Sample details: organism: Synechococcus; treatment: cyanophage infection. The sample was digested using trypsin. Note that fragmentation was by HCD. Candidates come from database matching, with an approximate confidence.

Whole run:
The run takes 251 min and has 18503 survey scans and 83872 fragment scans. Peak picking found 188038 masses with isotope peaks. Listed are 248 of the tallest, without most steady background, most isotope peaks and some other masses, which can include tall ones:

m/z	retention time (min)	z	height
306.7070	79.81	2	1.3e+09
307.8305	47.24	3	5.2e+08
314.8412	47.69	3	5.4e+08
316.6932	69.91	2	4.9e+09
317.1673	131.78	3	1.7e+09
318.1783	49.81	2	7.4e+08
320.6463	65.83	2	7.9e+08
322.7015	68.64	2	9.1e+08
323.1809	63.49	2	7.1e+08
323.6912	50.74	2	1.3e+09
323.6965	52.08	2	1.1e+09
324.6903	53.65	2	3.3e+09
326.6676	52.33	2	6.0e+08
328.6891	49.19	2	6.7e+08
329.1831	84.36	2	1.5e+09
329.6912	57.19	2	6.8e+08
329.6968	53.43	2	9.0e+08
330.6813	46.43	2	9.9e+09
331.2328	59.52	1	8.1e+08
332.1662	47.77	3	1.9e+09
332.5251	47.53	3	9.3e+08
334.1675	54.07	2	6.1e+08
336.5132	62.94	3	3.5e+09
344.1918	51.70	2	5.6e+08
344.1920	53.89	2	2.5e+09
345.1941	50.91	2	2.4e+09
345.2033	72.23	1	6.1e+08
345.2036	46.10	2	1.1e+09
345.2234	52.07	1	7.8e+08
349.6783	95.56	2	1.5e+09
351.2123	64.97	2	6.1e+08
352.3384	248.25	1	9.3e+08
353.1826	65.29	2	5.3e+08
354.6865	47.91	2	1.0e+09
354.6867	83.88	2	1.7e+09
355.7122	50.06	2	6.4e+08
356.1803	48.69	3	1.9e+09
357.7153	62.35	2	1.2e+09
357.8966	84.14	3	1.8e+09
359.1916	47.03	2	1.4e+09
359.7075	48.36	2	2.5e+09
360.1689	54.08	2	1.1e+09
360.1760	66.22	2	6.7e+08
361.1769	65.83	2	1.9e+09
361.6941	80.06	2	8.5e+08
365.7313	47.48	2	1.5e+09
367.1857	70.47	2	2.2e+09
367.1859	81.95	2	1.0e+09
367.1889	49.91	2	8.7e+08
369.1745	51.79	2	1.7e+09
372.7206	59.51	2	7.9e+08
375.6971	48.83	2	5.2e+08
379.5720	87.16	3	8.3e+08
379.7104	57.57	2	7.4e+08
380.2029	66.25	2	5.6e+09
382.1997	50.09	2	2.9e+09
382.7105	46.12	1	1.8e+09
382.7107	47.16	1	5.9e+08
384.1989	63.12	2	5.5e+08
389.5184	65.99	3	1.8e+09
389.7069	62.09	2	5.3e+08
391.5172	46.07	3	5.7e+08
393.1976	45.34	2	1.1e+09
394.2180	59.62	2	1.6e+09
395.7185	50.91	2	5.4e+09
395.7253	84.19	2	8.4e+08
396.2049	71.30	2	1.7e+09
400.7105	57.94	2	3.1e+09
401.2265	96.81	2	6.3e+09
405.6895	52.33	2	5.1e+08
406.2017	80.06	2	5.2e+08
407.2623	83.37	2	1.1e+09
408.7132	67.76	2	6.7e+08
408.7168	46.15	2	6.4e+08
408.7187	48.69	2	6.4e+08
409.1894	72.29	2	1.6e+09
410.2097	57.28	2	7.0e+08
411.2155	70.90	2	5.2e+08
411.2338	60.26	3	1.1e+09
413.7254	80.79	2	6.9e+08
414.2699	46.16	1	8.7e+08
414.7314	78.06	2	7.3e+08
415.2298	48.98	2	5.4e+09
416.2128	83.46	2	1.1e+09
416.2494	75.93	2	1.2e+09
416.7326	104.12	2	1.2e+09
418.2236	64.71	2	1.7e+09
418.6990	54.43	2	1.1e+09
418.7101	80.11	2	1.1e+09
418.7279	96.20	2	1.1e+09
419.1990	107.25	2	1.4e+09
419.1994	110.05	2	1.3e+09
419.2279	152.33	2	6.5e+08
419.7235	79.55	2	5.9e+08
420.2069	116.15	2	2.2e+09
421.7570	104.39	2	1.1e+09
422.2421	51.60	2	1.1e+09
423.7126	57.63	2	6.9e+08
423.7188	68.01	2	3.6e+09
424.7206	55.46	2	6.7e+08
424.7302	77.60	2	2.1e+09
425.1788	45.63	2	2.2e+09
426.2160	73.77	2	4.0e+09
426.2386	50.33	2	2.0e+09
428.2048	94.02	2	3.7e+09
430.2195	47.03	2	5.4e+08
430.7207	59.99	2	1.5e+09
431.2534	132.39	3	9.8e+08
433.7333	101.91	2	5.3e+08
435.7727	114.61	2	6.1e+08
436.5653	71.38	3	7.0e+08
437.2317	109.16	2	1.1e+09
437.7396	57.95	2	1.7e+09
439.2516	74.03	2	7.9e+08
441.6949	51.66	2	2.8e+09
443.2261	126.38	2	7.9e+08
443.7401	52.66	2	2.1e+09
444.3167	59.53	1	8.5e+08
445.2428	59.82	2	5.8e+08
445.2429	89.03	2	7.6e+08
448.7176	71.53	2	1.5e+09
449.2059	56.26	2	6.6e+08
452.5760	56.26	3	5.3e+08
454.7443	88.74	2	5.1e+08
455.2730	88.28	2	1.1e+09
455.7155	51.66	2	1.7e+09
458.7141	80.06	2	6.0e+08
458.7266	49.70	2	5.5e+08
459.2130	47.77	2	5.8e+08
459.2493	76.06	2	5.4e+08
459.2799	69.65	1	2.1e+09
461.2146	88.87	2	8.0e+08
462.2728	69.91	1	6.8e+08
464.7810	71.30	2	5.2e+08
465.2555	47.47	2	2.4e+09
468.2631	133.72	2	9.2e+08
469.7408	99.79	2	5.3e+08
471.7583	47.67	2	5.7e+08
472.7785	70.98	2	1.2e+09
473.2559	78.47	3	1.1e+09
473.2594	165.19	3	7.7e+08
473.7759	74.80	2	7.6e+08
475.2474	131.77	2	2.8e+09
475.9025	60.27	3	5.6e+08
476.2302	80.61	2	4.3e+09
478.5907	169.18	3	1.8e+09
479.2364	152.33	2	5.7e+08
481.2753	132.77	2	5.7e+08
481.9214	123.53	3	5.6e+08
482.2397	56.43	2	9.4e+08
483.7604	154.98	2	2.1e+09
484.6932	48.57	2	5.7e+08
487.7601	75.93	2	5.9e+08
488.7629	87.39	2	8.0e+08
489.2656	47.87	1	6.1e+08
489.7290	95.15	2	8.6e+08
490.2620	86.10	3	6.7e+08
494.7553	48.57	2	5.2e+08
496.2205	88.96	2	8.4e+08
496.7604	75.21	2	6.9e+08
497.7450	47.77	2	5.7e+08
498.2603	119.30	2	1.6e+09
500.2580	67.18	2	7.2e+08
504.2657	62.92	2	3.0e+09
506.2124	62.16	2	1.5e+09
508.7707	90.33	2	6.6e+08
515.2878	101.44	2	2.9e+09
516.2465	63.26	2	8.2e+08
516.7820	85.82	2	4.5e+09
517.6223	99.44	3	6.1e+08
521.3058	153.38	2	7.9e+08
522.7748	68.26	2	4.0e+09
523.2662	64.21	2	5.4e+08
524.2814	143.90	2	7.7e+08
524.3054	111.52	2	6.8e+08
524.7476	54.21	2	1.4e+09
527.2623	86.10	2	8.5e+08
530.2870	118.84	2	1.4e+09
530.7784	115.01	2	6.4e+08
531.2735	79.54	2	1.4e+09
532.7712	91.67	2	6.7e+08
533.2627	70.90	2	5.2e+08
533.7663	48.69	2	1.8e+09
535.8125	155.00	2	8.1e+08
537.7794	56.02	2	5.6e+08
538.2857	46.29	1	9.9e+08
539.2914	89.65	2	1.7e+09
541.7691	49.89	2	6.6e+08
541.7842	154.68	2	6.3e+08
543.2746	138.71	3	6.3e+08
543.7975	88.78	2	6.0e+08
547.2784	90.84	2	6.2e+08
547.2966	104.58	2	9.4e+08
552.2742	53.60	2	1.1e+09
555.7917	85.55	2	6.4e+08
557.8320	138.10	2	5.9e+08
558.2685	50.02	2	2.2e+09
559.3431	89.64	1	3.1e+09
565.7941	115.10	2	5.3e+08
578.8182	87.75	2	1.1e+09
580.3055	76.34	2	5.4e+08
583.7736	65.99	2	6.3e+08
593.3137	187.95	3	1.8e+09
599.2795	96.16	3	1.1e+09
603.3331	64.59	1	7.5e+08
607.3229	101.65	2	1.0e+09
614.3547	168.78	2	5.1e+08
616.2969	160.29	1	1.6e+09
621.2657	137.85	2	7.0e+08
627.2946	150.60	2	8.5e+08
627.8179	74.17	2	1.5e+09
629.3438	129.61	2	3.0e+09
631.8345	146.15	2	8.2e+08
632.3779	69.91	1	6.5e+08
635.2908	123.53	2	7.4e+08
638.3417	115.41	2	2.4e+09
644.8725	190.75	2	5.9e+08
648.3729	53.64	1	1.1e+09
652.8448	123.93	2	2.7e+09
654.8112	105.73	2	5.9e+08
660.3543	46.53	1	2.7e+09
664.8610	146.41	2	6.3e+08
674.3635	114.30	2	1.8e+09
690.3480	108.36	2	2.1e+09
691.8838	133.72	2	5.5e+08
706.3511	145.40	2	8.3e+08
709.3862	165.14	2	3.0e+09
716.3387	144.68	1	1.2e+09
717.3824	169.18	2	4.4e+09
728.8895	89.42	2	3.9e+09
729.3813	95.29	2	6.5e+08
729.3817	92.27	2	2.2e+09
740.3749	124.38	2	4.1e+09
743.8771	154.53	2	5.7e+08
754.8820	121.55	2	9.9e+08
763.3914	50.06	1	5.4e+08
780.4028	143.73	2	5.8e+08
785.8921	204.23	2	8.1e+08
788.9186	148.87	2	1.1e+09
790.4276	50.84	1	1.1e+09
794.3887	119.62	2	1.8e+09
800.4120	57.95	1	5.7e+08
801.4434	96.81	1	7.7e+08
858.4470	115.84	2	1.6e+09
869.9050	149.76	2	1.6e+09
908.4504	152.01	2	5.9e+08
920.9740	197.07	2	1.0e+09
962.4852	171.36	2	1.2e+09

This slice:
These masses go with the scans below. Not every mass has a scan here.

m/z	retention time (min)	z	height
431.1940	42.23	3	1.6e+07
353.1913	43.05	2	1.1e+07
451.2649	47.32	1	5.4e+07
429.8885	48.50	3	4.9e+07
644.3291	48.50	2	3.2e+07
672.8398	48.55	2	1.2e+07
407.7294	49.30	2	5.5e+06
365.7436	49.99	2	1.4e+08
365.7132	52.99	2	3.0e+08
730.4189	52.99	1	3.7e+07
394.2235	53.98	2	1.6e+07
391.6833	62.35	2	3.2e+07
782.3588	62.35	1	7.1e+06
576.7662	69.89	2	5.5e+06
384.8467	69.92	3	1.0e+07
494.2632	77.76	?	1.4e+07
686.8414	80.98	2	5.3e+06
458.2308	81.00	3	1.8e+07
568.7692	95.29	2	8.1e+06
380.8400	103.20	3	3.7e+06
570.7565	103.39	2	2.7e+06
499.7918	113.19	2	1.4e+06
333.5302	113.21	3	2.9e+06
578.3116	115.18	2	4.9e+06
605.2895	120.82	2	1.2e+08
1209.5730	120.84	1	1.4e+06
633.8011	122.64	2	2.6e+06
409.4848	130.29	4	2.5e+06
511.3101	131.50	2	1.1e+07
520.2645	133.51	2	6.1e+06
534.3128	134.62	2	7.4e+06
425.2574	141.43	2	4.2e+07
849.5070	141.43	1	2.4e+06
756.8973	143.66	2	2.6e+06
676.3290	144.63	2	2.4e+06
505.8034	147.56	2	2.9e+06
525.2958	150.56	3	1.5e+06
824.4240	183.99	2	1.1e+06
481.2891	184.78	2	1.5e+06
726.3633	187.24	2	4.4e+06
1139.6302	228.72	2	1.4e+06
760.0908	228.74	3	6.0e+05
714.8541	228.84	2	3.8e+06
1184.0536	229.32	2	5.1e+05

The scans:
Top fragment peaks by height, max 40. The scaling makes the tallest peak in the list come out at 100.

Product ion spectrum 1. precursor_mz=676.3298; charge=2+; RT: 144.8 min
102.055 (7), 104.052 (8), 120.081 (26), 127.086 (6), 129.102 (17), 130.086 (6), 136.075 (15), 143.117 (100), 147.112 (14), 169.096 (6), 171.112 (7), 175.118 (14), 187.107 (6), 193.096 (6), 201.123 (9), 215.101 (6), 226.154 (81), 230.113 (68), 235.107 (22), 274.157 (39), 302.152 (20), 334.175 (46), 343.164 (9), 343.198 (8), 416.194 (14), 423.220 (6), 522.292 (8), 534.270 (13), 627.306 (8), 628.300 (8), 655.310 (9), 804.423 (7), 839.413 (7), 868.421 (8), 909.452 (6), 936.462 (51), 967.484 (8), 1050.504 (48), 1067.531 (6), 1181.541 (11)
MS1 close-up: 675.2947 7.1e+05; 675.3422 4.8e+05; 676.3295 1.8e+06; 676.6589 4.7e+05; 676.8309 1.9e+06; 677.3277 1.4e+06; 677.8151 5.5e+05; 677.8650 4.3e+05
Assignments: 147.112: y1, 423.220: y3, 522.292: y4, 839.413: y7, 936.462: y8, 1050.504: y9, 1181.541: y10, 171.112: b1, 302.152: b2, 416.194: b3, 129.102: y1-H2O, 130.086: y1-NH3, 143.117: a1, 274.157: a2, 187.107: internal DV-CO, 215.101: internal DV, 102.055: imm E, 104.052: imm M, 120.081: imm F
Hits: {"(cam)-LMNPTTDVFEK": "80%"}

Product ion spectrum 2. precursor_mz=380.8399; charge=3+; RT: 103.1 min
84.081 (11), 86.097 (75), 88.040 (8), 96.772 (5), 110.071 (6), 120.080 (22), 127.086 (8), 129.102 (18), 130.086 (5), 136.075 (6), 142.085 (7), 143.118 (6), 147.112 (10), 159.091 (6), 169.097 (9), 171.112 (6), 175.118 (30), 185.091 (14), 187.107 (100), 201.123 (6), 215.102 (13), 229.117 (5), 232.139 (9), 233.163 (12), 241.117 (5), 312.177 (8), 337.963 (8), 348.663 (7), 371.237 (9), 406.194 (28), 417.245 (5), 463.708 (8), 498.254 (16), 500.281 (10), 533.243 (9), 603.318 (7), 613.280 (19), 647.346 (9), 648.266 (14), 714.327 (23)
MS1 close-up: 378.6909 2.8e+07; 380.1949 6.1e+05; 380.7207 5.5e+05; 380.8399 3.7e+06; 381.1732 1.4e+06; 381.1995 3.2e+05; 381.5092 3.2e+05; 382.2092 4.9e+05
Assignments: 175.118: y1, 312.177: y2, 498.254: y3, 613.280: y4, 714.327: y5, 406.194: y6++, 463.708: y7++, 215.102: b2, 241.117: y3-NH3++, 348.663: y5-H2O++, 88.040: a1, 187.107: a2, 110.071: imm H, 159.091: imm W
Hits: {"DVDPTDWHR": "99%"}

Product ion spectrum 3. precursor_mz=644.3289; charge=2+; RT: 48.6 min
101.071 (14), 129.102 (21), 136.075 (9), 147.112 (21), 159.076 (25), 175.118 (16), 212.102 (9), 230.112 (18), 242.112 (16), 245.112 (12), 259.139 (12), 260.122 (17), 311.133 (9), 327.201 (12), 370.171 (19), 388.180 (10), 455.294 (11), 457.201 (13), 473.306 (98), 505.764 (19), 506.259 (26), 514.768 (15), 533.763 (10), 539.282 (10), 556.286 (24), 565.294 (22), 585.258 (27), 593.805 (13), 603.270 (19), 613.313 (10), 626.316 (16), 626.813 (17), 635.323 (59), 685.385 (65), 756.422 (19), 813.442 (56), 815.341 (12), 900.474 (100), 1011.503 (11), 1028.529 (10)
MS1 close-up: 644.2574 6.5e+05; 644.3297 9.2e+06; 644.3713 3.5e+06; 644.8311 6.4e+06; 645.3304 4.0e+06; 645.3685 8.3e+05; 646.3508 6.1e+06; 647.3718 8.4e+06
Assignments: 147.112: y1, 473.306: y4, 685.385: y6, 756.422: y7, 813.442: y8, 900.474: y9, 1028.529: y10, 514.768: y10++, 565.294: y11++, 593.805: y12++, 159.076: b2, 260.122: b3, 388.180: b4, 603.270: b7, 815.341: b9, 129.102: y1-H2O, 455.294: y4-H2O, 1011.503: y10-NH3, 505.764: y10-H2O++, 506.259: y10-NH3++, 556.286: y11-H2O++, 242.112: b3-H2O, 370.171: b4-H2O, 457.201: b5-H2O, 585.258: b7-H2O, 635.323: prec-H2O++, 212.102: internal TQ-H2O, 230.112: internal TQ, 327.201: internal PTK, 539.282: internal PDPTK, 101.071: imm Q
Hits: {"TGTQSGAPDPTKK": "99%"}

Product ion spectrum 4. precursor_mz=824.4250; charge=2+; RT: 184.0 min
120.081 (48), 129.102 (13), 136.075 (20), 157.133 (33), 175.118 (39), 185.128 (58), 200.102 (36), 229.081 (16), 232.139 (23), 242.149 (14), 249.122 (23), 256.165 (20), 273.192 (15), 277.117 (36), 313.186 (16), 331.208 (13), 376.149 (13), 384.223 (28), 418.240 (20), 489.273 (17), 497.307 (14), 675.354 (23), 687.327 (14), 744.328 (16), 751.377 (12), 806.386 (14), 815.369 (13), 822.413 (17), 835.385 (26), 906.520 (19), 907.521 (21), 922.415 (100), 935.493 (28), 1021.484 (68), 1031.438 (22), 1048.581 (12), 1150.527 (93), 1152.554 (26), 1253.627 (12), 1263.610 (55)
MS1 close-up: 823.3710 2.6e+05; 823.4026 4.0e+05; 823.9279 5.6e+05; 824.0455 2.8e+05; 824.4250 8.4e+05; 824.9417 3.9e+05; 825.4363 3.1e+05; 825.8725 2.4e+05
Assignments: 175.118: y1, 331.208: y3, 418.240: y4, 489.273: y5, 675.354: y6, 835.385: y7, 922.415: y8, 1021.484: y9, 1150.527: y10, 1263.610: y11, 185.128: b2, 256.165: b3, 384.223: b4, 497.307: b5, 687.327: y12-H2O++, 157.133: a2, 200.102: internal AQ, 242.149: internal QL, 313.186: internal LAQ
Hits: {"ALAQLEVSC(cam)WASGVR as its M+1 isotope": "99%"}

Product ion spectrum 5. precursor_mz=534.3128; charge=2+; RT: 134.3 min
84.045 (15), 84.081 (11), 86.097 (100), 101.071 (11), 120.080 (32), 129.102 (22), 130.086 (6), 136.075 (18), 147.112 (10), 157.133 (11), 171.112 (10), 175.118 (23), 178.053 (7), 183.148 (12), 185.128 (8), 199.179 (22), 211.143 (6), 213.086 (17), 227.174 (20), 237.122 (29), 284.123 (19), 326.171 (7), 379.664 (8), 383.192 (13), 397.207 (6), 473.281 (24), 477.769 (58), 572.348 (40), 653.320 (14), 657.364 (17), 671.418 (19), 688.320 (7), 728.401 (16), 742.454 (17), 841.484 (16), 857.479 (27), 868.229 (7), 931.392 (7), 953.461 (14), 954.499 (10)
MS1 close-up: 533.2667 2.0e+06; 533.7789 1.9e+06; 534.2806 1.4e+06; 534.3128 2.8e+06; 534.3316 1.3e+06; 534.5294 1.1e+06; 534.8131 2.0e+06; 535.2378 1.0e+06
Assignments: 175.118: y1, 473.281: y4, 572.348: y5, 671.418: y6, 742.454: y7, 857.479: y8, 477.769: y9++, 211.143: b2, 326.171: b3, 397.207: b4, 183.148: a2, 171.112: internal AV, 213.086: internal PD, 284.123: internal PDA, 383.192: internal PDAV, 84.045: imm Q-NH3, 86.097: imm L/I, 101.071: imm Q
Hits: {"LPDAVVGQLR": "99%"}

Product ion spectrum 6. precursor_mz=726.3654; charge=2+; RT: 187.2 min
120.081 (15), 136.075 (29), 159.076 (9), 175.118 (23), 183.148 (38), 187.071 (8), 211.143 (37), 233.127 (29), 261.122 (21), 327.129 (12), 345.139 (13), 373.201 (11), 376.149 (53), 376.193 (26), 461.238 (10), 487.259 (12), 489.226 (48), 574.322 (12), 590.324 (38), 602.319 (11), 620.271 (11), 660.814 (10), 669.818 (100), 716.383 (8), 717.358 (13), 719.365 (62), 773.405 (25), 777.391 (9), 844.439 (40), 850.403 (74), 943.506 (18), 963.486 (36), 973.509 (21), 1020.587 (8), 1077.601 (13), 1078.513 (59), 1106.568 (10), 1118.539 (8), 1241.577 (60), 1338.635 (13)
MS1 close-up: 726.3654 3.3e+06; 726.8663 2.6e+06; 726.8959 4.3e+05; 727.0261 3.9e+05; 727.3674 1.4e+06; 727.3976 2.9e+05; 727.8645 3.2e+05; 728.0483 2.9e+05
Assignments: 175.118: y1, 376.193: y3, 590.324: y5, 719.365: y6, 850.403: y7, 963.486: y8, 1078.513: y9, 1241.577: y10, 1338.635: y11, 669.818: y11++, 211.143: b2, 489.226: b4, 602.319: b5, 660.814: y11-H2O++, 183.148: a2, 461.238: a4, 574.322: a5, 717.358: prec-H2O++, 233.127: internal PY-CO, 261.122: internal PY, 376.149: internal PYD, 620.271: internal PYDLM, 136.075: imm Y
Hits: {"LPYDLMETISNR": "99%"}

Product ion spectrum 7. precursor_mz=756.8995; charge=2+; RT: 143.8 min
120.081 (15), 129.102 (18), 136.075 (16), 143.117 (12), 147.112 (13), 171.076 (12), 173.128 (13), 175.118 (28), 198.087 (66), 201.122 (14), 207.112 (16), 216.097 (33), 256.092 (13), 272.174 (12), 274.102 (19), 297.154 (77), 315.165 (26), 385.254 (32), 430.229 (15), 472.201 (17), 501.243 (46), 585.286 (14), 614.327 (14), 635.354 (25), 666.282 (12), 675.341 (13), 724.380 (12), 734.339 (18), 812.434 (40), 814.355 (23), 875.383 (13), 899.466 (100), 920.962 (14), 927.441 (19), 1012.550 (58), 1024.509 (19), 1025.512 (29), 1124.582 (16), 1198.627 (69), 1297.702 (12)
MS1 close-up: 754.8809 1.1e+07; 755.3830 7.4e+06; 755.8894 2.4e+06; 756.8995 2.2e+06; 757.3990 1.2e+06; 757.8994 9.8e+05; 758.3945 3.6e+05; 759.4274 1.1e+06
Assignments: 175.118: y1, 385.254: y3, 812.434: y7, 899.466: y8, 1012.550: y9, 1198.627: y10, 1297.702: y11, 216.097: b2, 315.165: b3, 501.243: b4, 614.327: b5, 198.087: b2-H2O, 297.154: b3-H2O, 173.128: internal LS-CO, 201.122: internal LS
Hits: {"(cam)-ASVWLSGNQQPLR": "70%"}

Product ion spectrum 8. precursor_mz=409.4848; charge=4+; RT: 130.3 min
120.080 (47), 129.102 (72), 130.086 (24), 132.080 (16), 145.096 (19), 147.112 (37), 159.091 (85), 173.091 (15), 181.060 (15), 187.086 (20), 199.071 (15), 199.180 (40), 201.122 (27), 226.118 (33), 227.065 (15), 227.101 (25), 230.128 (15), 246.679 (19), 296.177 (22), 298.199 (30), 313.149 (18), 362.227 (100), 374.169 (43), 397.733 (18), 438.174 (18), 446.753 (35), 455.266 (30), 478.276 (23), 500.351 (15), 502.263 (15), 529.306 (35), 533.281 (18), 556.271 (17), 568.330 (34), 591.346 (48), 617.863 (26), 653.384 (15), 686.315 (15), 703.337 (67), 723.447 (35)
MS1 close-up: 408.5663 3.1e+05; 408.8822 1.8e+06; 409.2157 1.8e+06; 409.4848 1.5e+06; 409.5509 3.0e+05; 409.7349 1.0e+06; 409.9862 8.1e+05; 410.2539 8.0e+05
Assignments: 529.306: y5, 397.733: y7++, 568.330: y10++, 617.863: y11++, 653.384: y12++, 201.122: a2
Hits: {"VETAVDLLHKPSGIR": "90%"}

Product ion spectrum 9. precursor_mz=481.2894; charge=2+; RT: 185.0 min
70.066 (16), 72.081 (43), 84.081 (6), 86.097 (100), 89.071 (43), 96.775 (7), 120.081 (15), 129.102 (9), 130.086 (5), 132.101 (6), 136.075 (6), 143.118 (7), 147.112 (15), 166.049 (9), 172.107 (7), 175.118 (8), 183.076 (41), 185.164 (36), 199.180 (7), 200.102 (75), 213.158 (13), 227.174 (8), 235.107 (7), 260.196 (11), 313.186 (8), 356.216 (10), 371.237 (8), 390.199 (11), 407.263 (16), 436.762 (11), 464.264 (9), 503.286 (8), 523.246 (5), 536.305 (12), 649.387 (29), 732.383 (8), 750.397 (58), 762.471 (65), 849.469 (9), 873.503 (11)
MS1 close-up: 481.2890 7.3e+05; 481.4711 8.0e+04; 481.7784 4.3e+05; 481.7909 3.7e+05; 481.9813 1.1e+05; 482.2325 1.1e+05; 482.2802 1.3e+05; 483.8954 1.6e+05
Assignments: 147.112: y1, 260.196: y2, 407.263: y3, 536.305: y4, 649.387: y5, 762.471: y6, 200.102: b2, 313.186: b3, 129.102: y1-H2O, 130.086: y1-NH3, 873.503: y7-NH3, 436.762: y7-H2O++, 183.076: b2-NH3, 172.107: a2, 199.180: internal LL-CO, 227.174: internal LL, 356.216: internal LLE, 390.199: internal LEF, 503.286: internal LLEF, 84.081: imm K-NH3, 86.097: imm L/I, 120.081: imm F
Hits: {"AQLLEFLK": "99%"}

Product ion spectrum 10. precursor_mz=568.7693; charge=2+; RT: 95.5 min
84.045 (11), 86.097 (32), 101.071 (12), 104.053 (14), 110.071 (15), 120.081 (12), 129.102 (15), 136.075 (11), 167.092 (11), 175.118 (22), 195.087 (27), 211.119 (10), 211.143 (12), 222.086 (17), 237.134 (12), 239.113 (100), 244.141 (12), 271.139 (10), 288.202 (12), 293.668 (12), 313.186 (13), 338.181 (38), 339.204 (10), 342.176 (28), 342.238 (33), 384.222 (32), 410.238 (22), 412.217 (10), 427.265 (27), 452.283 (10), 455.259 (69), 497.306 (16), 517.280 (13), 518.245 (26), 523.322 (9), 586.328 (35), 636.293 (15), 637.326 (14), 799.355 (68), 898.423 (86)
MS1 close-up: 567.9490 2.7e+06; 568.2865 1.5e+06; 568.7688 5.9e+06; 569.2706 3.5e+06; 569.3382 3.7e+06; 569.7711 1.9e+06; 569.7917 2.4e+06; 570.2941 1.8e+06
Assignments: 175.118: y1, 288.202: y2, 636.293: y5, 799.355: y6, 898.423: y7, 518.245: y8++, 239.113: b2, 338.181: b3, 211.119: a2, 237.134: internal HV, 86.097: imm L/I, 104.053: imm M, 110.071: imm H, 136.075: imm Y
Hits: {"THVYMC(cam)GLR": "99%"}

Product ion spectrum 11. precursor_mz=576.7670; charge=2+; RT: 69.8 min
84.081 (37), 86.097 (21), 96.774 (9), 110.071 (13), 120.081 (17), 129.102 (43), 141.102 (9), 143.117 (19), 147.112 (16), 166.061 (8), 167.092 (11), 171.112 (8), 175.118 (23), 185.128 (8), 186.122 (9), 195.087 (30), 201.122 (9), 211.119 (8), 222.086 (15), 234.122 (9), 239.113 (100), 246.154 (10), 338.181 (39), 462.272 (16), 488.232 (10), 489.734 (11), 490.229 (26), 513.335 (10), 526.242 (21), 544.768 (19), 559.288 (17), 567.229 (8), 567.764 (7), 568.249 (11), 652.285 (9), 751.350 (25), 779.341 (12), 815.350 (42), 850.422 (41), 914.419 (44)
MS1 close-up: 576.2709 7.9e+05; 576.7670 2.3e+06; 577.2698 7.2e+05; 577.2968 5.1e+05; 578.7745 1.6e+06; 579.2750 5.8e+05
Against scan 10, this peptide measures about 16.00 Da heavier. Recurring here: that scan's b2, b3 and y1. Shifted by that mass, divided by the ion's charge: that scan's y5 to 652.285, y6 to 815.350, y7 to 914.419, y8++ to 526.242.
Assignments: 175.118: y1, 652.285: y5, 815.350: y6, 914.419: y7, 526.242: y8++, 239.113: b2, 338.181: b3, 751.350: y6-CH4SO, 850.422: y7-CH4SO, 211.119: a2, 544.768: prec-CH4SO++, 567.764: prec-H2O++, 568.249: prec-NH3++, 143.117: internal GL-CO, 171.112: internal GL, 86.097: imm L/I, 110.071: imm H
Hits: {"THVYM(ox)C(cam)GLR": "99%"}

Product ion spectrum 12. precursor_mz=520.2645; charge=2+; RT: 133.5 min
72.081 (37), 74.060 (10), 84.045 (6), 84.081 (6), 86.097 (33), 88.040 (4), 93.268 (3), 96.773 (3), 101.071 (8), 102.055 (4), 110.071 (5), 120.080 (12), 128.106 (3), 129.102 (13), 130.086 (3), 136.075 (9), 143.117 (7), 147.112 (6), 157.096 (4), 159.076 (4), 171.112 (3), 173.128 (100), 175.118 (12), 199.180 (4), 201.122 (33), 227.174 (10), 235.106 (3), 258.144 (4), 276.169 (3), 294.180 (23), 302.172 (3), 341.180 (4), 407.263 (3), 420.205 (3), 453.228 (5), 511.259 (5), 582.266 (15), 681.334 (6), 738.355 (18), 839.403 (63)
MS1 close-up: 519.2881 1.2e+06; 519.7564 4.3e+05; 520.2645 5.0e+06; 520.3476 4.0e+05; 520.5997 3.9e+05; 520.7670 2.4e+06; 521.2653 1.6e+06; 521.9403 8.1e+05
Assignments: 175.118: y1, 453.228: y3, 582.266: y4, 681.334: y5, 738.355: y6, 839.403: y7, 420.205: y7++, 201.122: b2, 302.172: b3, 341.180: b4-H2O, 74.060: a1, 173.128: a2, 511.259: prec-H2O++, 129.102: internal GV-CO, 157.096: internal GV, 159.076: internal TG, 258.144: internal VTG, 72.081: imm V, 84.045: imm E-H2O, 102.055: imm E, 120.080: imm F
Hits: {"TVTGVEMFR": "99%"}

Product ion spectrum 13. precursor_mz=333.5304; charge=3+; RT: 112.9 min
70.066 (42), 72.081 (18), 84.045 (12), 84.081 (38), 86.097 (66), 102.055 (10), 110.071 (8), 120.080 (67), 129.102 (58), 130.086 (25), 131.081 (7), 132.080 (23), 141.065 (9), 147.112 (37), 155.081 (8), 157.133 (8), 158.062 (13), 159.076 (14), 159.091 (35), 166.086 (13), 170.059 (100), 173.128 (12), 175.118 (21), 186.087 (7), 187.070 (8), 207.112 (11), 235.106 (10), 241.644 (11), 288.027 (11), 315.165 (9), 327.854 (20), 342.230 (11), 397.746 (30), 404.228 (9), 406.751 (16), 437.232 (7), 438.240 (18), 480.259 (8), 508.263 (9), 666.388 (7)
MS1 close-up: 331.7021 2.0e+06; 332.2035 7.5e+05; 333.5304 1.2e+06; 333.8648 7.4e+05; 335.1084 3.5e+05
Assignments: 147.112: y1, 342.230: y6++, 406.751: y7++, 129.102: y1-H2O, 130.086: y1-NH3, 397.746: y7-H2O++, 327.854: prec-NH3+++, 70.066: imm P, 84.045: imm E-H2O, 84.081: imm K-NH3, 86.097: imm L/I, 102.055: imm E, 159.091: imm W
Hits: {"WEGIRPLK": "90%"}

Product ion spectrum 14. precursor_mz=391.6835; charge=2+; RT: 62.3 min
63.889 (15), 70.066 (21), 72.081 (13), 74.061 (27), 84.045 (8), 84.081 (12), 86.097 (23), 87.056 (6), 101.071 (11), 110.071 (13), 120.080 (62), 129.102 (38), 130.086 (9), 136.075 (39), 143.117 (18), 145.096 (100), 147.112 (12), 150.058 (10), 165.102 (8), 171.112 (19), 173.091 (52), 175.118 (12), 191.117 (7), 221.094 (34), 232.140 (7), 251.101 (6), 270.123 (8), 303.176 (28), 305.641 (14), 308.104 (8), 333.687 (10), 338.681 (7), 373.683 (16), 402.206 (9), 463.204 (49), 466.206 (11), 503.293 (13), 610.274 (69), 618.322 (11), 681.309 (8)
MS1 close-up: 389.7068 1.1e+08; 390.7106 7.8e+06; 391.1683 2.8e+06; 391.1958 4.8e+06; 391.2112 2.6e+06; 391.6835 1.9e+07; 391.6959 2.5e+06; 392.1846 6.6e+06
Assignments: 175.118: y1, 232.140: y2, 303.176: y3, 463.204: y4, 610.274: y5, 305.641: y5++, 681.309: y6, 173.091: b2, 74.061: a1, 145.096: a2, 308.104: internal FC(cam), 120.080: imm F
Hits: {"TAFC(cam)AGR": "99%"}

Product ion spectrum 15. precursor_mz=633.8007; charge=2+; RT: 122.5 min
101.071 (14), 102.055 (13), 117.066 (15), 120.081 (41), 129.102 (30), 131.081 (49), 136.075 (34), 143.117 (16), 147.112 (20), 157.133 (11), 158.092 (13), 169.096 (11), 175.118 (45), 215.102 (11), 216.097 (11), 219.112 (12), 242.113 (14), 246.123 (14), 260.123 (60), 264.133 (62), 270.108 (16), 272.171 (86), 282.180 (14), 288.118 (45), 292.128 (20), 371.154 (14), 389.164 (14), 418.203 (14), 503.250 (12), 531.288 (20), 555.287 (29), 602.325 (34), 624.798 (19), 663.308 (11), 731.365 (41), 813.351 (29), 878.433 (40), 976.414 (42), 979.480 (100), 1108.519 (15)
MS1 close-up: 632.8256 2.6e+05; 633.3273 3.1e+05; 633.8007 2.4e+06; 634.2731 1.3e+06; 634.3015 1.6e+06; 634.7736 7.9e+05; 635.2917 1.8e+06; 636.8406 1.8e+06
Assignments: 175.118: y1, 418.203: y3, 531.288: y4, 602.325: y5, 731.365: y6, 878.433: y7, 979.480: y8, 1108.519: y9, 288.118: b2, 389.164: b3, 158.092: y1-NH3, 270.108: b2-H2O, 371.154: b3-H2O, 131.081: a1, 260.123: a2, 624.798: prec-H2O++, 101.071: imm Q, 102.055: imm E, 120.081: imm F
Hits: {"(cam)-TETFEALQDR": "75%", "TE(cam)TFEALQDR": "10%"}

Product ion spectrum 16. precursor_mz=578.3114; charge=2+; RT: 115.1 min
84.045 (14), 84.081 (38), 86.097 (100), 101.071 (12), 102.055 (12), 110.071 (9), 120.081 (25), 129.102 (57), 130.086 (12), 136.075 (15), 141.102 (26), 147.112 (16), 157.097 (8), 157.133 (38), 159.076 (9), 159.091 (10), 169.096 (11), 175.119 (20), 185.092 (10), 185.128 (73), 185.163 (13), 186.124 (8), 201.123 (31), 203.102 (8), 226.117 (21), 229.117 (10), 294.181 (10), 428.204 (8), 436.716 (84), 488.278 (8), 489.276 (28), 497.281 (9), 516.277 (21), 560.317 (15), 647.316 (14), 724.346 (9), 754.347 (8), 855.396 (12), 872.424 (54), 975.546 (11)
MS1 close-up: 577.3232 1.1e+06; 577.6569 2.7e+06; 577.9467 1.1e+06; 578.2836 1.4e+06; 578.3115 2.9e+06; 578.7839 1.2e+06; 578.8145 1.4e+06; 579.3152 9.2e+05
Assignments: 147.112: y1, 516.277: y5, 647.316: y6, 872.424: y8, 436.716: y8++, 185.128: b2, 129.102: y1-H2O, 130.086: y1-NH3, 855.396: y8-NH3, 428.204: y8-NH3++, 157.133: a2, 226.117: internal PQ, 84.045: imm Q-NH3, 84.081: imm K-NH3, 86.097: imm L/I, 101.071: imm Q
Hits: {"ALVPQMPQGSK": "99%"}

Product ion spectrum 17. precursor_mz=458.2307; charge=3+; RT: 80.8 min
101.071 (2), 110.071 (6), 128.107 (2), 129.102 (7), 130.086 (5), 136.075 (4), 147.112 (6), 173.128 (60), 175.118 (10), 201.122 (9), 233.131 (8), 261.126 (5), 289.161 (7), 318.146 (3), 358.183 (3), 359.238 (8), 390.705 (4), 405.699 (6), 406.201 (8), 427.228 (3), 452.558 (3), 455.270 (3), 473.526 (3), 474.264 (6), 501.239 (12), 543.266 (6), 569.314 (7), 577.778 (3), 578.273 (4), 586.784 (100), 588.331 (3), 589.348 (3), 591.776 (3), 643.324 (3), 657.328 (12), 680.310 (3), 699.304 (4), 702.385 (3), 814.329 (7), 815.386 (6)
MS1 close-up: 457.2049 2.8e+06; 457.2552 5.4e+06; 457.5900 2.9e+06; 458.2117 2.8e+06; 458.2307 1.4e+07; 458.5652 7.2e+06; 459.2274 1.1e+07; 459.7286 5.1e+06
Assignments: 175.118: y1, 359.238: y3, 474.264: y4, 815.386: y7, 543.266: y9++, 586.784: y10++, 643.324: y11++, 201.122: b2, 577.778: y10-H2O++, 578.273: y10-NH3++, 173.128: a2, 452.558: prec-NH3+++, 358.183: internal SNR
Hits: {"SLSNRPEDDIAR": "99%"}

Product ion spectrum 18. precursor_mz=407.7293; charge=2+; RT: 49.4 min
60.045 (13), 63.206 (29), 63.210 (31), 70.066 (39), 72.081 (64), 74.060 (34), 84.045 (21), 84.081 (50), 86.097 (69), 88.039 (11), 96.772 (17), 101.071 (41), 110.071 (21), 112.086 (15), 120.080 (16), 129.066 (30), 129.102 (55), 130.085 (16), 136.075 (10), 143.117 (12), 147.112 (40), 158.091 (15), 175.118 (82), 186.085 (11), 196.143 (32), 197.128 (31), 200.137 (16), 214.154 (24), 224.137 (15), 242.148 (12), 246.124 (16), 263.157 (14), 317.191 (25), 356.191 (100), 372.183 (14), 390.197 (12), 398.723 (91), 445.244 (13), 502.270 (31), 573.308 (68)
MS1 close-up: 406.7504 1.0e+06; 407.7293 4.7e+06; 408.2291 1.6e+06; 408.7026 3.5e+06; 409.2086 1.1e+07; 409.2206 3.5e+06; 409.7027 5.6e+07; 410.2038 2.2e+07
Assignments: 175.118: y1, 317.191: y3, 445.244: y4, 502.270: y5, 573.308: y6, 242.148: b2, 158.091: y1-NH3, 224.137: b2-H2O, 101.071: a1, 214.154: a2, 398.723: prec-H2O++, 84.045: imm Q-NH3, 86.097: imm L/I, 112.086: imm R-NH3
Hits: {"QLAGQAAR": "99%"}

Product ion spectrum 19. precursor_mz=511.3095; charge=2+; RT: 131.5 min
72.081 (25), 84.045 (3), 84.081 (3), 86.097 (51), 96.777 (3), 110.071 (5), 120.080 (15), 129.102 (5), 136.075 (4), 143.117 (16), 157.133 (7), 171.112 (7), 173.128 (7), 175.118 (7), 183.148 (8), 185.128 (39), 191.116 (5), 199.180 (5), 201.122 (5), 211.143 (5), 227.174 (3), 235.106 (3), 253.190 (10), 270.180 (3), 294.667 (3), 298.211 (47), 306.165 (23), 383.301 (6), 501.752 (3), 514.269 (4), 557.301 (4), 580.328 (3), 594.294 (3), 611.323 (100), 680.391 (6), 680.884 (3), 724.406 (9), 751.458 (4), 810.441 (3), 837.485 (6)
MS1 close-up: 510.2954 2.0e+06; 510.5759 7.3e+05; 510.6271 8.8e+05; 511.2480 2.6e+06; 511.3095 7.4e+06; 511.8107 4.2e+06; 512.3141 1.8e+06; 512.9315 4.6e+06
Assignments: 175.118: y1, 514.269: y5, 611.323: y6, 306.165: y6++, 724.406: y7, 837.485: y8, 185.128: b2, 298.211: b3, 594.294: y6-NH3, 157.133: a2, 183.148: internal LP-CO, 199.180: internal LL-CO, 211.143: internal LP, 227.174: internal LL, 86.097: imm L/I
Hits: {"LALLPAGNPR": "99%"}

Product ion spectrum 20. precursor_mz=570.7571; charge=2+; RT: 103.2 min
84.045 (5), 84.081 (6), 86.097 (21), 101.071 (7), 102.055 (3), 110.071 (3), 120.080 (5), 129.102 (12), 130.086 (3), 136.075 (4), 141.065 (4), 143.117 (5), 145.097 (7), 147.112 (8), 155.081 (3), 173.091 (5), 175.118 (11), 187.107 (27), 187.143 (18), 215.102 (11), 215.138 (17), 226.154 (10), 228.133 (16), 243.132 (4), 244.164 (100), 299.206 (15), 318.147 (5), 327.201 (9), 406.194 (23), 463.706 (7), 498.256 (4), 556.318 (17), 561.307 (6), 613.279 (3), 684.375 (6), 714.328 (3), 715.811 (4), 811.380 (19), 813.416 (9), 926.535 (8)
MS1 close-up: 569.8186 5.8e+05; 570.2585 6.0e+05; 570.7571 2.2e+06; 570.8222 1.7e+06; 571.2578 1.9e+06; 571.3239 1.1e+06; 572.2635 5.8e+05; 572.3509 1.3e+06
The same neutral mass as scan 2, in a different charge state and at about the same time. The peaks in common include scan 2's b2, y1, y3, y4, y5, y6++ and y7++.
Assignments: 175.118: y1, 498.256: y3, 613.279: y4, 714.328: y5, 811.380: y6, 406.194: y6++, 463.706: y7++, 215.102: b2, 187.107: a2, 110.071: imm H
Hits: {"DVDPTDWHR": "99%"}

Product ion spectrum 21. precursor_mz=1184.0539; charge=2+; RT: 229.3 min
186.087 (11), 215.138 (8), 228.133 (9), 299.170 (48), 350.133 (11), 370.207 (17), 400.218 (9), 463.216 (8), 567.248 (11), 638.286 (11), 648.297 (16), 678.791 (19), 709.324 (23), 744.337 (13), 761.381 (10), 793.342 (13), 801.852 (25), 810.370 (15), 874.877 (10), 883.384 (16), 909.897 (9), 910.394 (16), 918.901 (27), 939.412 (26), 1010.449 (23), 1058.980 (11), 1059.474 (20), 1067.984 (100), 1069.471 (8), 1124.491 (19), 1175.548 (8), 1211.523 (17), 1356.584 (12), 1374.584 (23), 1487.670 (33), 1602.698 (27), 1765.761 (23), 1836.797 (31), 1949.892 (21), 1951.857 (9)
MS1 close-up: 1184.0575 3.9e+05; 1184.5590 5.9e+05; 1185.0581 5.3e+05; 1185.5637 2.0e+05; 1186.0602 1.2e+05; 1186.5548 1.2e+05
Assignments: 567.248: b6, 638.286: b7, 709.324: b8, 810.370: b9, 939.412: b10, 1010.449: b11, 1124.491: b12, 1211.523: b13, 1374.584: b14, 1487.670: b15, 744.337: b15++, 1602.698: b16, 801.852: b16++, 1765.761: b17, 883.384: b17++, 1836.797: b18, 918.901: b18++, 1949.892: b19, 1067.984: b21++, 215.138: y2-H2O, 400.218: y4-H2O, 1356.584: b14-H2O, 678.791: b14-H2O++, 793.342: b16-NH3++, 874.877: b17-NH3++, 909.897: b18-H2O++, 910.394: b18-NH3++, 1058.980: b21-H2O++, 1059.474: b21-NH3++, 1175.548: prec-NH3++, 186.087: internal AN, 228.133: internal IN, 299.170: internal AIN, 350.133: internal DYA, 370.207: internal AINA, 463.216: internal IDYA
Hits: {"HGLSGDAATEANSYIDYAINALT": "99%"}

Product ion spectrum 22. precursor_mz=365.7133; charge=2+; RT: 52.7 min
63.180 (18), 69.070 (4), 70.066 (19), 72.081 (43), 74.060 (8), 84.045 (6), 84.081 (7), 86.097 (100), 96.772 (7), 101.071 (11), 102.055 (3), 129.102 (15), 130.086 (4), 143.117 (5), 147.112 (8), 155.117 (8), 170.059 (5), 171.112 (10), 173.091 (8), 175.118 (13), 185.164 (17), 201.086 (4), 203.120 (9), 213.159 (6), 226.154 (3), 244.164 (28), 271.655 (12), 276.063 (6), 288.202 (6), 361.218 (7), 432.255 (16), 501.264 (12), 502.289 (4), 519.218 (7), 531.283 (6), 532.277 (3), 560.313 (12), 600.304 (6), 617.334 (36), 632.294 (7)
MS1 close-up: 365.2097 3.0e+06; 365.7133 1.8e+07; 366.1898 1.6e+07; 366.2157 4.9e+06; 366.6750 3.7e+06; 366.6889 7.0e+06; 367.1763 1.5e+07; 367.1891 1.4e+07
Assignments: 175.118: y1, 361.218: y3, 432.255: y4, 560.313: y5, 617.334: y6, 171.112: b2, 271.655: y5-H2O++, 600.304: y6-NH3, 143.117: a2, 72.081: imm V, 84.045: imm Q-NH3, 86.097: imm L/I, 101.071: imm Q
Hits: {"IGQASVR": "99%"}

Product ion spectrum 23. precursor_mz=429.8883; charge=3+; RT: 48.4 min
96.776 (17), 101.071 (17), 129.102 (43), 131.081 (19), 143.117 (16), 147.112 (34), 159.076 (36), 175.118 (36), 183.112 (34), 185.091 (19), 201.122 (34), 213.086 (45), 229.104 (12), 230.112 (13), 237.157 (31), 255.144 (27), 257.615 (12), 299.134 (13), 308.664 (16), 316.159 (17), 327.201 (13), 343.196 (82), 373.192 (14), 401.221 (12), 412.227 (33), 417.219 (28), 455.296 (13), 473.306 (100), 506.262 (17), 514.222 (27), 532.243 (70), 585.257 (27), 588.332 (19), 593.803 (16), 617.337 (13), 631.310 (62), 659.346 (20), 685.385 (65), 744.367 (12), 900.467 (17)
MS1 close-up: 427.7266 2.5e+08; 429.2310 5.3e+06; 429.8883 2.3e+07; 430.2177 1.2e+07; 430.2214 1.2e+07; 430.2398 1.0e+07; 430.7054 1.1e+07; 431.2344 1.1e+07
Same neutral mass as scan 3, at another charge and at about the same time. The peaks in common include scan 3's b2, y1, y4, y6, y9 and y12++.
Assignments: 147.112: y1, 473.306: y4, 237.157: y4++, 588.332: y5, 685.385: y6, 343.196: y6++, 900.467: y9, 593.803: y12++, 159.076: b2, 129.102: y1-H2O, 455.296: y4-H2O, 506.262: y10-NH3++, 514.222: b6-H2O, 585.257: b7-H2O, 131.081: a2, 185.091: internal PD-CO, 213.086: internal PD, 230.112: internal TQ, 327.201: internal PTK, 101.071: imm Q
Hits: {"TGTQSGAPDPTKK": "99%"}

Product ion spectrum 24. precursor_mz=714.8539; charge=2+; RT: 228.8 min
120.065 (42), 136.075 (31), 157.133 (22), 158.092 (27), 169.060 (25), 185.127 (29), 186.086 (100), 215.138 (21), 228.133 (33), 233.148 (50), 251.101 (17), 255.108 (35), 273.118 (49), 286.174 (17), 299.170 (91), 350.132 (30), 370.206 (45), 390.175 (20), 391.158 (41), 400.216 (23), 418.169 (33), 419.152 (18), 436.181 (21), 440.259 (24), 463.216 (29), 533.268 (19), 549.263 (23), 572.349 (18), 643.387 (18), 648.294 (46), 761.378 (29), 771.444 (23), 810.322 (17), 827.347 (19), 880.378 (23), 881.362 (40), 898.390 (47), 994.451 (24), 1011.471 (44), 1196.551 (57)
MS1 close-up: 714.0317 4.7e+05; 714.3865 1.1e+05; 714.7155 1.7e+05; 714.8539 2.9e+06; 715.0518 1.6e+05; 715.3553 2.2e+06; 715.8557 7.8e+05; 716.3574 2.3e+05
Against scan 21, this peptide measures about 938.40 Da lighter. Shifted by that mass: that scan's b12 to 186.086 (b2 here), b13 to 273.118 (b3 here), b14 to 436.181 (b4 here), b15 to 549.263 (b5 here), b17 to 827.347 (b7 here).
Assignments: 120.065: y1, 233.148: y2, 186.086: b2, 273.118: b3, 436.181: b4, 549.263: b5, 827.347: b7, 898.390: b8, 1011.471: b9, 1196.551: b11, 215.138: y2-H2O, 286.174: y3-H2O, 400.216: y4-H2O, 169.060: b2-NH3, 255.108: b3-H2O, 418.169: b4-H2O, 419.152: b4-NH3, 810.322: b7-NH3, 880.378: b8-H2O, 881.362: b8-NH3, 994.451: b9-NH3, 158.092: a2, 157.133: internal AI-CO, 185.127: internal AI, 228.133: internal IN, 251.101: internal SY, 299.170: internal AIN, 350.132: internal DYA, 370.206: internal AINA, 463.216: internal IDYA, 136.075: imm Y
Hits: {"ANSYIDYAINALT": "99%"}

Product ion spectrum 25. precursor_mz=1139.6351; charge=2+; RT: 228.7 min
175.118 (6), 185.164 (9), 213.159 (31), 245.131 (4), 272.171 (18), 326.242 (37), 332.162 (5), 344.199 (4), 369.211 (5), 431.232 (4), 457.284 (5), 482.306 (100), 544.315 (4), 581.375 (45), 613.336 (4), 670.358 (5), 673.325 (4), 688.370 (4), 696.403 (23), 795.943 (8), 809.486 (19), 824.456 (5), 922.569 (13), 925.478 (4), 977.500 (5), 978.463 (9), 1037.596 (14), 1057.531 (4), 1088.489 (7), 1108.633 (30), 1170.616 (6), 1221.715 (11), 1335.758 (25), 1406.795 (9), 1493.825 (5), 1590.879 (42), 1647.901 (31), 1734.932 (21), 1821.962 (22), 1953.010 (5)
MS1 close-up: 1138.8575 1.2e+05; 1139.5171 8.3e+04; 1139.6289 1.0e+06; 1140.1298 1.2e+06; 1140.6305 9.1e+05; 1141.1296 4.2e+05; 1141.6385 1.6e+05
Assignments: 175.118: y1, 272.171: y2, 482.306: y4, 581.375: y5, 696.403: y6, 809.486: y7, 922.569: y8, 1037.596: y9, 1108.633: y10, 1221.715: y11, 1335.758: y12, 1406.795: y13, 1493.825: y14, 1590.879: y15, 795.943: y15++, 1647.901: y16, 824.456: y16++, 1734.932: y17, 1821.962: y18, 1953.010: y19, 213.159: b2, 326.242: b3, 457.284: b4, 544.315: b5, 688.370: b7, 1057.531: b11, 1170.616: b12, 613.336: b6-H2O, 670.358: b7-H2O, 925.478: b10-H2O, 185.164: a2, 245.131: internal LM, 332.162: internal LMS, 344.199: internal VLM, 431.232: internal VLMS
Hits: {"IVLMSSGPSANIADIIDVPLPR": "90%"}

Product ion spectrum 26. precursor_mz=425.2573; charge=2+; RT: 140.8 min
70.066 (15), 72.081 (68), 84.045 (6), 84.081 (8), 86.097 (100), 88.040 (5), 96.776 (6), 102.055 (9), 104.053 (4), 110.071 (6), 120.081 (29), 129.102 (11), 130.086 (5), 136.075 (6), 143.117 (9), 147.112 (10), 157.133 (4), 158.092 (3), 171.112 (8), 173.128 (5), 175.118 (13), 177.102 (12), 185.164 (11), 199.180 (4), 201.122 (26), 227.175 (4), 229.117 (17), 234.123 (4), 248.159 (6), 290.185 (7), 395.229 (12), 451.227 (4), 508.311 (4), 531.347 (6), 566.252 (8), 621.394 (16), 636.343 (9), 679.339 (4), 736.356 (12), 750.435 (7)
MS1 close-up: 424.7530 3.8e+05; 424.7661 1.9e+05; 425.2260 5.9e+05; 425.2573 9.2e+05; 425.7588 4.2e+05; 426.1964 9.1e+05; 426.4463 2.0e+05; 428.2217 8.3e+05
Assignments: 147.112: y1, 248.159: y2, 395.229: y3, 508.311: y4, 621.394: y5, 750.435: y6, 229.117: b2, 129.102: y1-H2O, 130.086: y1-NH3, 201.122: a2, 199.180: internal LI-CO, 227.175: internal LI, 72.081: imm V, 84.045: imm E-H2O, 84.081: imm K-NH3, 86.097: imm L/I, 102.055: imm E, 120.081: imm F
Hits: {"VELIFTK": "99%"}

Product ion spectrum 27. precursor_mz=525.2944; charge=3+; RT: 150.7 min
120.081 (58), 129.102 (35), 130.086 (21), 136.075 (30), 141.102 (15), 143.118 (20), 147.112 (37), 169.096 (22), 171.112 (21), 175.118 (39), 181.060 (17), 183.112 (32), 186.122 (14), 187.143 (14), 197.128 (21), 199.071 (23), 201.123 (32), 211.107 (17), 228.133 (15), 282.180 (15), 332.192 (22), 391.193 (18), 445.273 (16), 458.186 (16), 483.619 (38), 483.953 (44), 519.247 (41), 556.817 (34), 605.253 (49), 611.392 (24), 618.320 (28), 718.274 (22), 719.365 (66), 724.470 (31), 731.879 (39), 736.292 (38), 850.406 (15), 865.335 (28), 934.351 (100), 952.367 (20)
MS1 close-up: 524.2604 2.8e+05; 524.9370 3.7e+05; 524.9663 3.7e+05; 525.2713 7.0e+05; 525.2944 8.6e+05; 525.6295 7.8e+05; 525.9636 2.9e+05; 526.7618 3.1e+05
Assignments: 175.118: y1, 391.193: y3, 519.247: y4, 618.320: y5, 719.365: y6, 850.406: y7, 171.112: b1, 611.392: b5, 724.470: b6, 282.180: b2-NH3, 141.102: b2-H2O++, 143.118: a1
Hits: {"(cam)-IKLAQLMTVQSER": "65%", "IK(cam)LAQLMTVQSER": "20%"}

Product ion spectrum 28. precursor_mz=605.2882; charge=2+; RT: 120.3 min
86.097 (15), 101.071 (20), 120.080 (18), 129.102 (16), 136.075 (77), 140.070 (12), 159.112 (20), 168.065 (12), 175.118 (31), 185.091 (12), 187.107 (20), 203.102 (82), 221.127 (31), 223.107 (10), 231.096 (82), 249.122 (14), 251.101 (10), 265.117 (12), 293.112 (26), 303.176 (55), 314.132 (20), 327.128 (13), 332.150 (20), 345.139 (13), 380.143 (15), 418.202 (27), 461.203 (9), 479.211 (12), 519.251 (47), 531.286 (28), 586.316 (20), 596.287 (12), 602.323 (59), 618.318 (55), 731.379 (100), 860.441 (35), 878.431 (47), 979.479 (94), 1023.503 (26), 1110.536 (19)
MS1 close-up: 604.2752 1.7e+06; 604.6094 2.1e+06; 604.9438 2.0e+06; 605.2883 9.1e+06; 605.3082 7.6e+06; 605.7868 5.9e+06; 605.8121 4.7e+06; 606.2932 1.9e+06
Assignments: 175.118: y1, 418.202: y3, 531.286: y4, 602.323: y5, 878.431: y7, 979.479: y8, 231.096: b2, 479.211: b4, 314.132: b3-H2O, 461.203: b4-H2O, 203.102: a2, 596.287: prec-H2O++, 221.127: internal TF-CO, 249.122: internal TF, 86.097: imm L/I, 101.071: imm Q, 120.080: imm F
Hits: {"TETFEALQDR": "98%"}

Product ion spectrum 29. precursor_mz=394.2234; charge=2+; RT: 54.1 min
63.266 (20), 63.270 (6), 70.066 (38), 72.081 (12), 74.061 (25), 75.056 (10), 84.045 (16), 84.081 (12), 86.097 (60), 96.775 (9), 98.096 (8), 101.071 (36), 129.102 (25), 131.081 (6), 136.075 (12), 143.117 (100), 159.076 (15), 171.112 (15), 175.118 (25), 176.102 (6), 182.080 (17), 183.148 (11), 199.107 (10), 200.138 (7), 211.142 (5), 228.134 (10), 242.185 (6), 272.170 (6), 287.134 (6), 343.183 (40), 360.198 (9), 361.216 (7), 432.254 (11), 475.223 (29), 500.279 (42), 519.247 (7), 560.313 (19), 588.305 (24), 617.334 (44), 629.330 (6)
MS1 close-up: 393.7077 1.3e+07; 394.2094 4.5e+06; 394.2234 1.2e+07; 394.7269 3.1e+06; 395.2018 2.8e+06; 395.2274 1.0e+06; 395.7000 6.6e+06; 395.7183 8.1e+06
Compared with scan 22, this peptide measures about 57.02 Da heavier. Shared peaks include scan 22's y1, y3, y4, y5 and y6. Moved by the same mass: scan 22's b2 to 228.134.
Assignments: 175.118: y1, 361.216: y3, 432.254: y4, 560.313: y5, 617.334: y6, 171.112: b1, 228.134: b2, 143.117: a1, 200.138: a2, 287.134: internal QAS, 72.081: imm V, 84.045: imm Q-NH3, 86.097: imm L/I, 101.071: imm Q
Hits: {"(cam)-IGQASVR": "85%"}

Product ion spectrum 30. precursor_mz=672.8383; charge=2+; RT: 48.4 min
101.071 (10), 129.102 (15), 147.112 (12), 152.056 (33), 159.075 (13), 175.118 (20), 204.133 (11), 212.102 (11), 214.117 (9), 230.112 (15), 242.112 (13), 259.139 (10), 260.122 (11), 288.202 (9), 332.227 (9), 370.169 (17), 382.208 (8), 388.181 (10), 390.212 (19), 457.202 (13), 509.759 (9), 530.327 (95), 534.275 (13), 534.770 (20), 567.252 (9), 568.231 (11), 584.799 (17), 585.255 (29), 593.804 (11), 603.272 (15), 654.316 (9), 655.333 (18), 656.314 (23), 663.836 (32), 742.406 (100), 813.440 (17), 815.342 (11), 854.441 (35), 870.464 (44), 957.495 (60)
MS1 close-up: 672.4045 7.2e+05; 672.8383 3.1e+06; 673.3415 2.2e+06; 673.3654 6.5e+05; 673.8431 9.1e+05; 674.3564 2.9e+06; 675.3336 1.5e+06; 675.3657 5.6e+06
Compared with scan 3, this peptide measures about 57.02 Da heavier. The peaks in common include that scan's b2, b3, b4, b7, b9 and y1. Shifted by that mass: scan 3's y4 to 530.327, y6 to 742.406, y7 to 813.440, y8 to 870.464, y9 to 957.495.
Assignments: 147.112: y1, 332.227: y2, 530.327: y4, 742.406: y6, 813.440: y7, 870.464: y8, 957.495: y9, 593.804: y11++, 159.075: b2, 260.122: b3, 388.181: b4, 603.272: b7, 815.342: b9, 129.102: y1-H2O, 534.275: y10-H2O++, 534.770: y10-NH3++, 584.799: y11-H2O++, 242.112: b3-H2O, 370.169: b4-H2O, 457.202: b5-H2O, 585.255: b7-H2O, 663.836: prec-H2O++, 212.102: internal TQ-H2O, 230.112: internal TQ, 101.071: imm Q
Hits: {"TGTQSGAPDPTK(cam)K": "75%"}

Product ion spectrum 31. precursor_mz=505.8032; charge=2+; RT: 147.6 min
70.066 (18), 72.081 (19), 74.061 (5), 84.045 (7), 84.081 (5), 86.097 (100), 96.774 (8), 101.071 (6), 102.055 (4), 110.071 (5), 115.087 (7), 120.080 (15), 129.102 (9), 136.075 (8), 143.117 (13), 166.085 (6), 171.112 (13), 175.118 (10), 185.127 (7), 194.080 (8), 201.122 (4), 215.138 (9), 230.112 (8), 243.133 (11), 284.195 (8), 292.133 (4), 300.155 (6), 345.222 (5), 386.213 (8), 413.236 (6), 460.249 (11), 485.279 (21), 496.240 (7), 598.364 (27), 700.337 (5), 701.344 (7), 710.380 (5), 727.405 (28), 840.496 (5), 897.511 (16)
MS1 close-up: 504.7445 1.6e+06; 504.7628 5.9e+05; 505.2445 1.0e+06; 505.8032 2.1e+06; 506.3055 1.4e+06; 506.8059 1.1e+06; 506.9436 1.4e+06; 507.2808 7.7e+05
Assignments: 230.112: y2, 386.213: y3, 485.279: y4, 598.364: y5, 727.405: y6, 840.496: y7, 897.511: y8, 171.112: b2, 284.195: b3, 413.236: b4, 710.380: y6-NH3, 143.117: a2, 215.138: internal LE-CO, 243.133: internal LE, 300.155: internal GLE, 70.066: imm P, 72.081: imm V, 84.045: imm E-H2O, 86.097: imm L/I, 102.055: imm E
Hits: {"LGLELVRPN": "99%"}

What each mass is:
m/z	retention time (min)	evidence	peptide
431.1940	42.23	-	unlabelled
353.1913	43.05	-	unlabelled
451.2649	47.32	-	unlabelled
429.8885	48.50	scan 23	TGTQSGAPDPTKK
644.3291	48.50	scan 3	TGTQSGAPDPTKK
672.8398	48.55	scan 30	TGTQSGAPDPTK(cam)K (uncertain)
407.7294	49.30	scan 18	QLAGQAAR
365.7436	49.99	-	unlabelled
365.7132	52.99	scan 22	IGQASVR
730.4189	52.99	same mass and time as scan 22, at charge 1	IGQASVR
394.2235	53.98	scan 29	(cam)-IGQASVR
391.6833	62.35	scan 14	TAFC(cam)AGR
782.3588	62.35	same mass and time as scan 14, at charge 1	TAFC(cam)AGR
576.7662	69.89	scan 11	THVYM(ox)C(cam)GLR
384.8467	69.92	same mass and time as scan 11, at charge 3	THVYM(ox)C(cam)GLR
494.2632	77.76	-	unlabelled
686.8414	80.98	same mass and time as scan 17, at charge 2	SLSNRPEDDIAR
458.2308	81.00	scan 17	SLSNRPEDDIAR
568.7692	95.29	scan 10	THVYMC(cam)GLR
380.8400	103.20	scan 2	DVDPTDWHR
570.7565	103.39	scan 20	DVDPTDWHR
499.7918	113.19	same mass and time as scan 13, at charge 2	WEGIRPLK
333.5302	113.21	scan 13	WEGIRPLK
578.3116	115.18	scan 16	ALVPQMPQGSK
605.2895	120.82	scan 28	TETFEALQDR
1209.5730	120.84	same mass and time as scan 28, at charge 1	TETFEALQDR
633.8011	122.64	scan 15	(cam)-TETFEALQDR (site uncertain)
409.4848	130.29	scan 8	VETAVDLLHKPSGIR
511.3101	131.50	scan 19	LALLPAGNPR
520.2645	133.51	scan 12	TVTGVEMFR
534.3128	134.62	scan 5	LPDAVVGQLR
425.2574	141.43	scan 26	VELIFTK
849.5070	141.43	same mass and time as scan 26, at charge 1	VELIFTK
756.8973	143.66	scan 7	(cam)-ASVWLSGNQQPLR (uncertain)
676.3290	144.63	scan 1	(cam)-LMNPTTDVFEK (uncertain)
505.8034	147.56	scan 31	LGLELVRPN
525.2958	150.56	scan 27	(cam)-IKLAQLMTVQSER (site uncertain)
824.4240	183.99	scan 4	ALAQLEVSC(cam)WASGVR as its M+1 isotope
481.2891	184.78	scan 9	AQLLEFLK
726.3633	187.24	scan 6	LPYDLMETISNR
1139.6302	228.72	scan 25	IVLMSSGPSANIADIIDVPLPR
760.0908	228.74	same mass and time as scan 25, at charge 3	IVLMSSGPSANIADIIDVPLPR
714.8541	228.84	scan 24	ANSYIDYAINALT
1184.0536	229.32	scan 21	HGLSGDAATEANSYIDYAINALT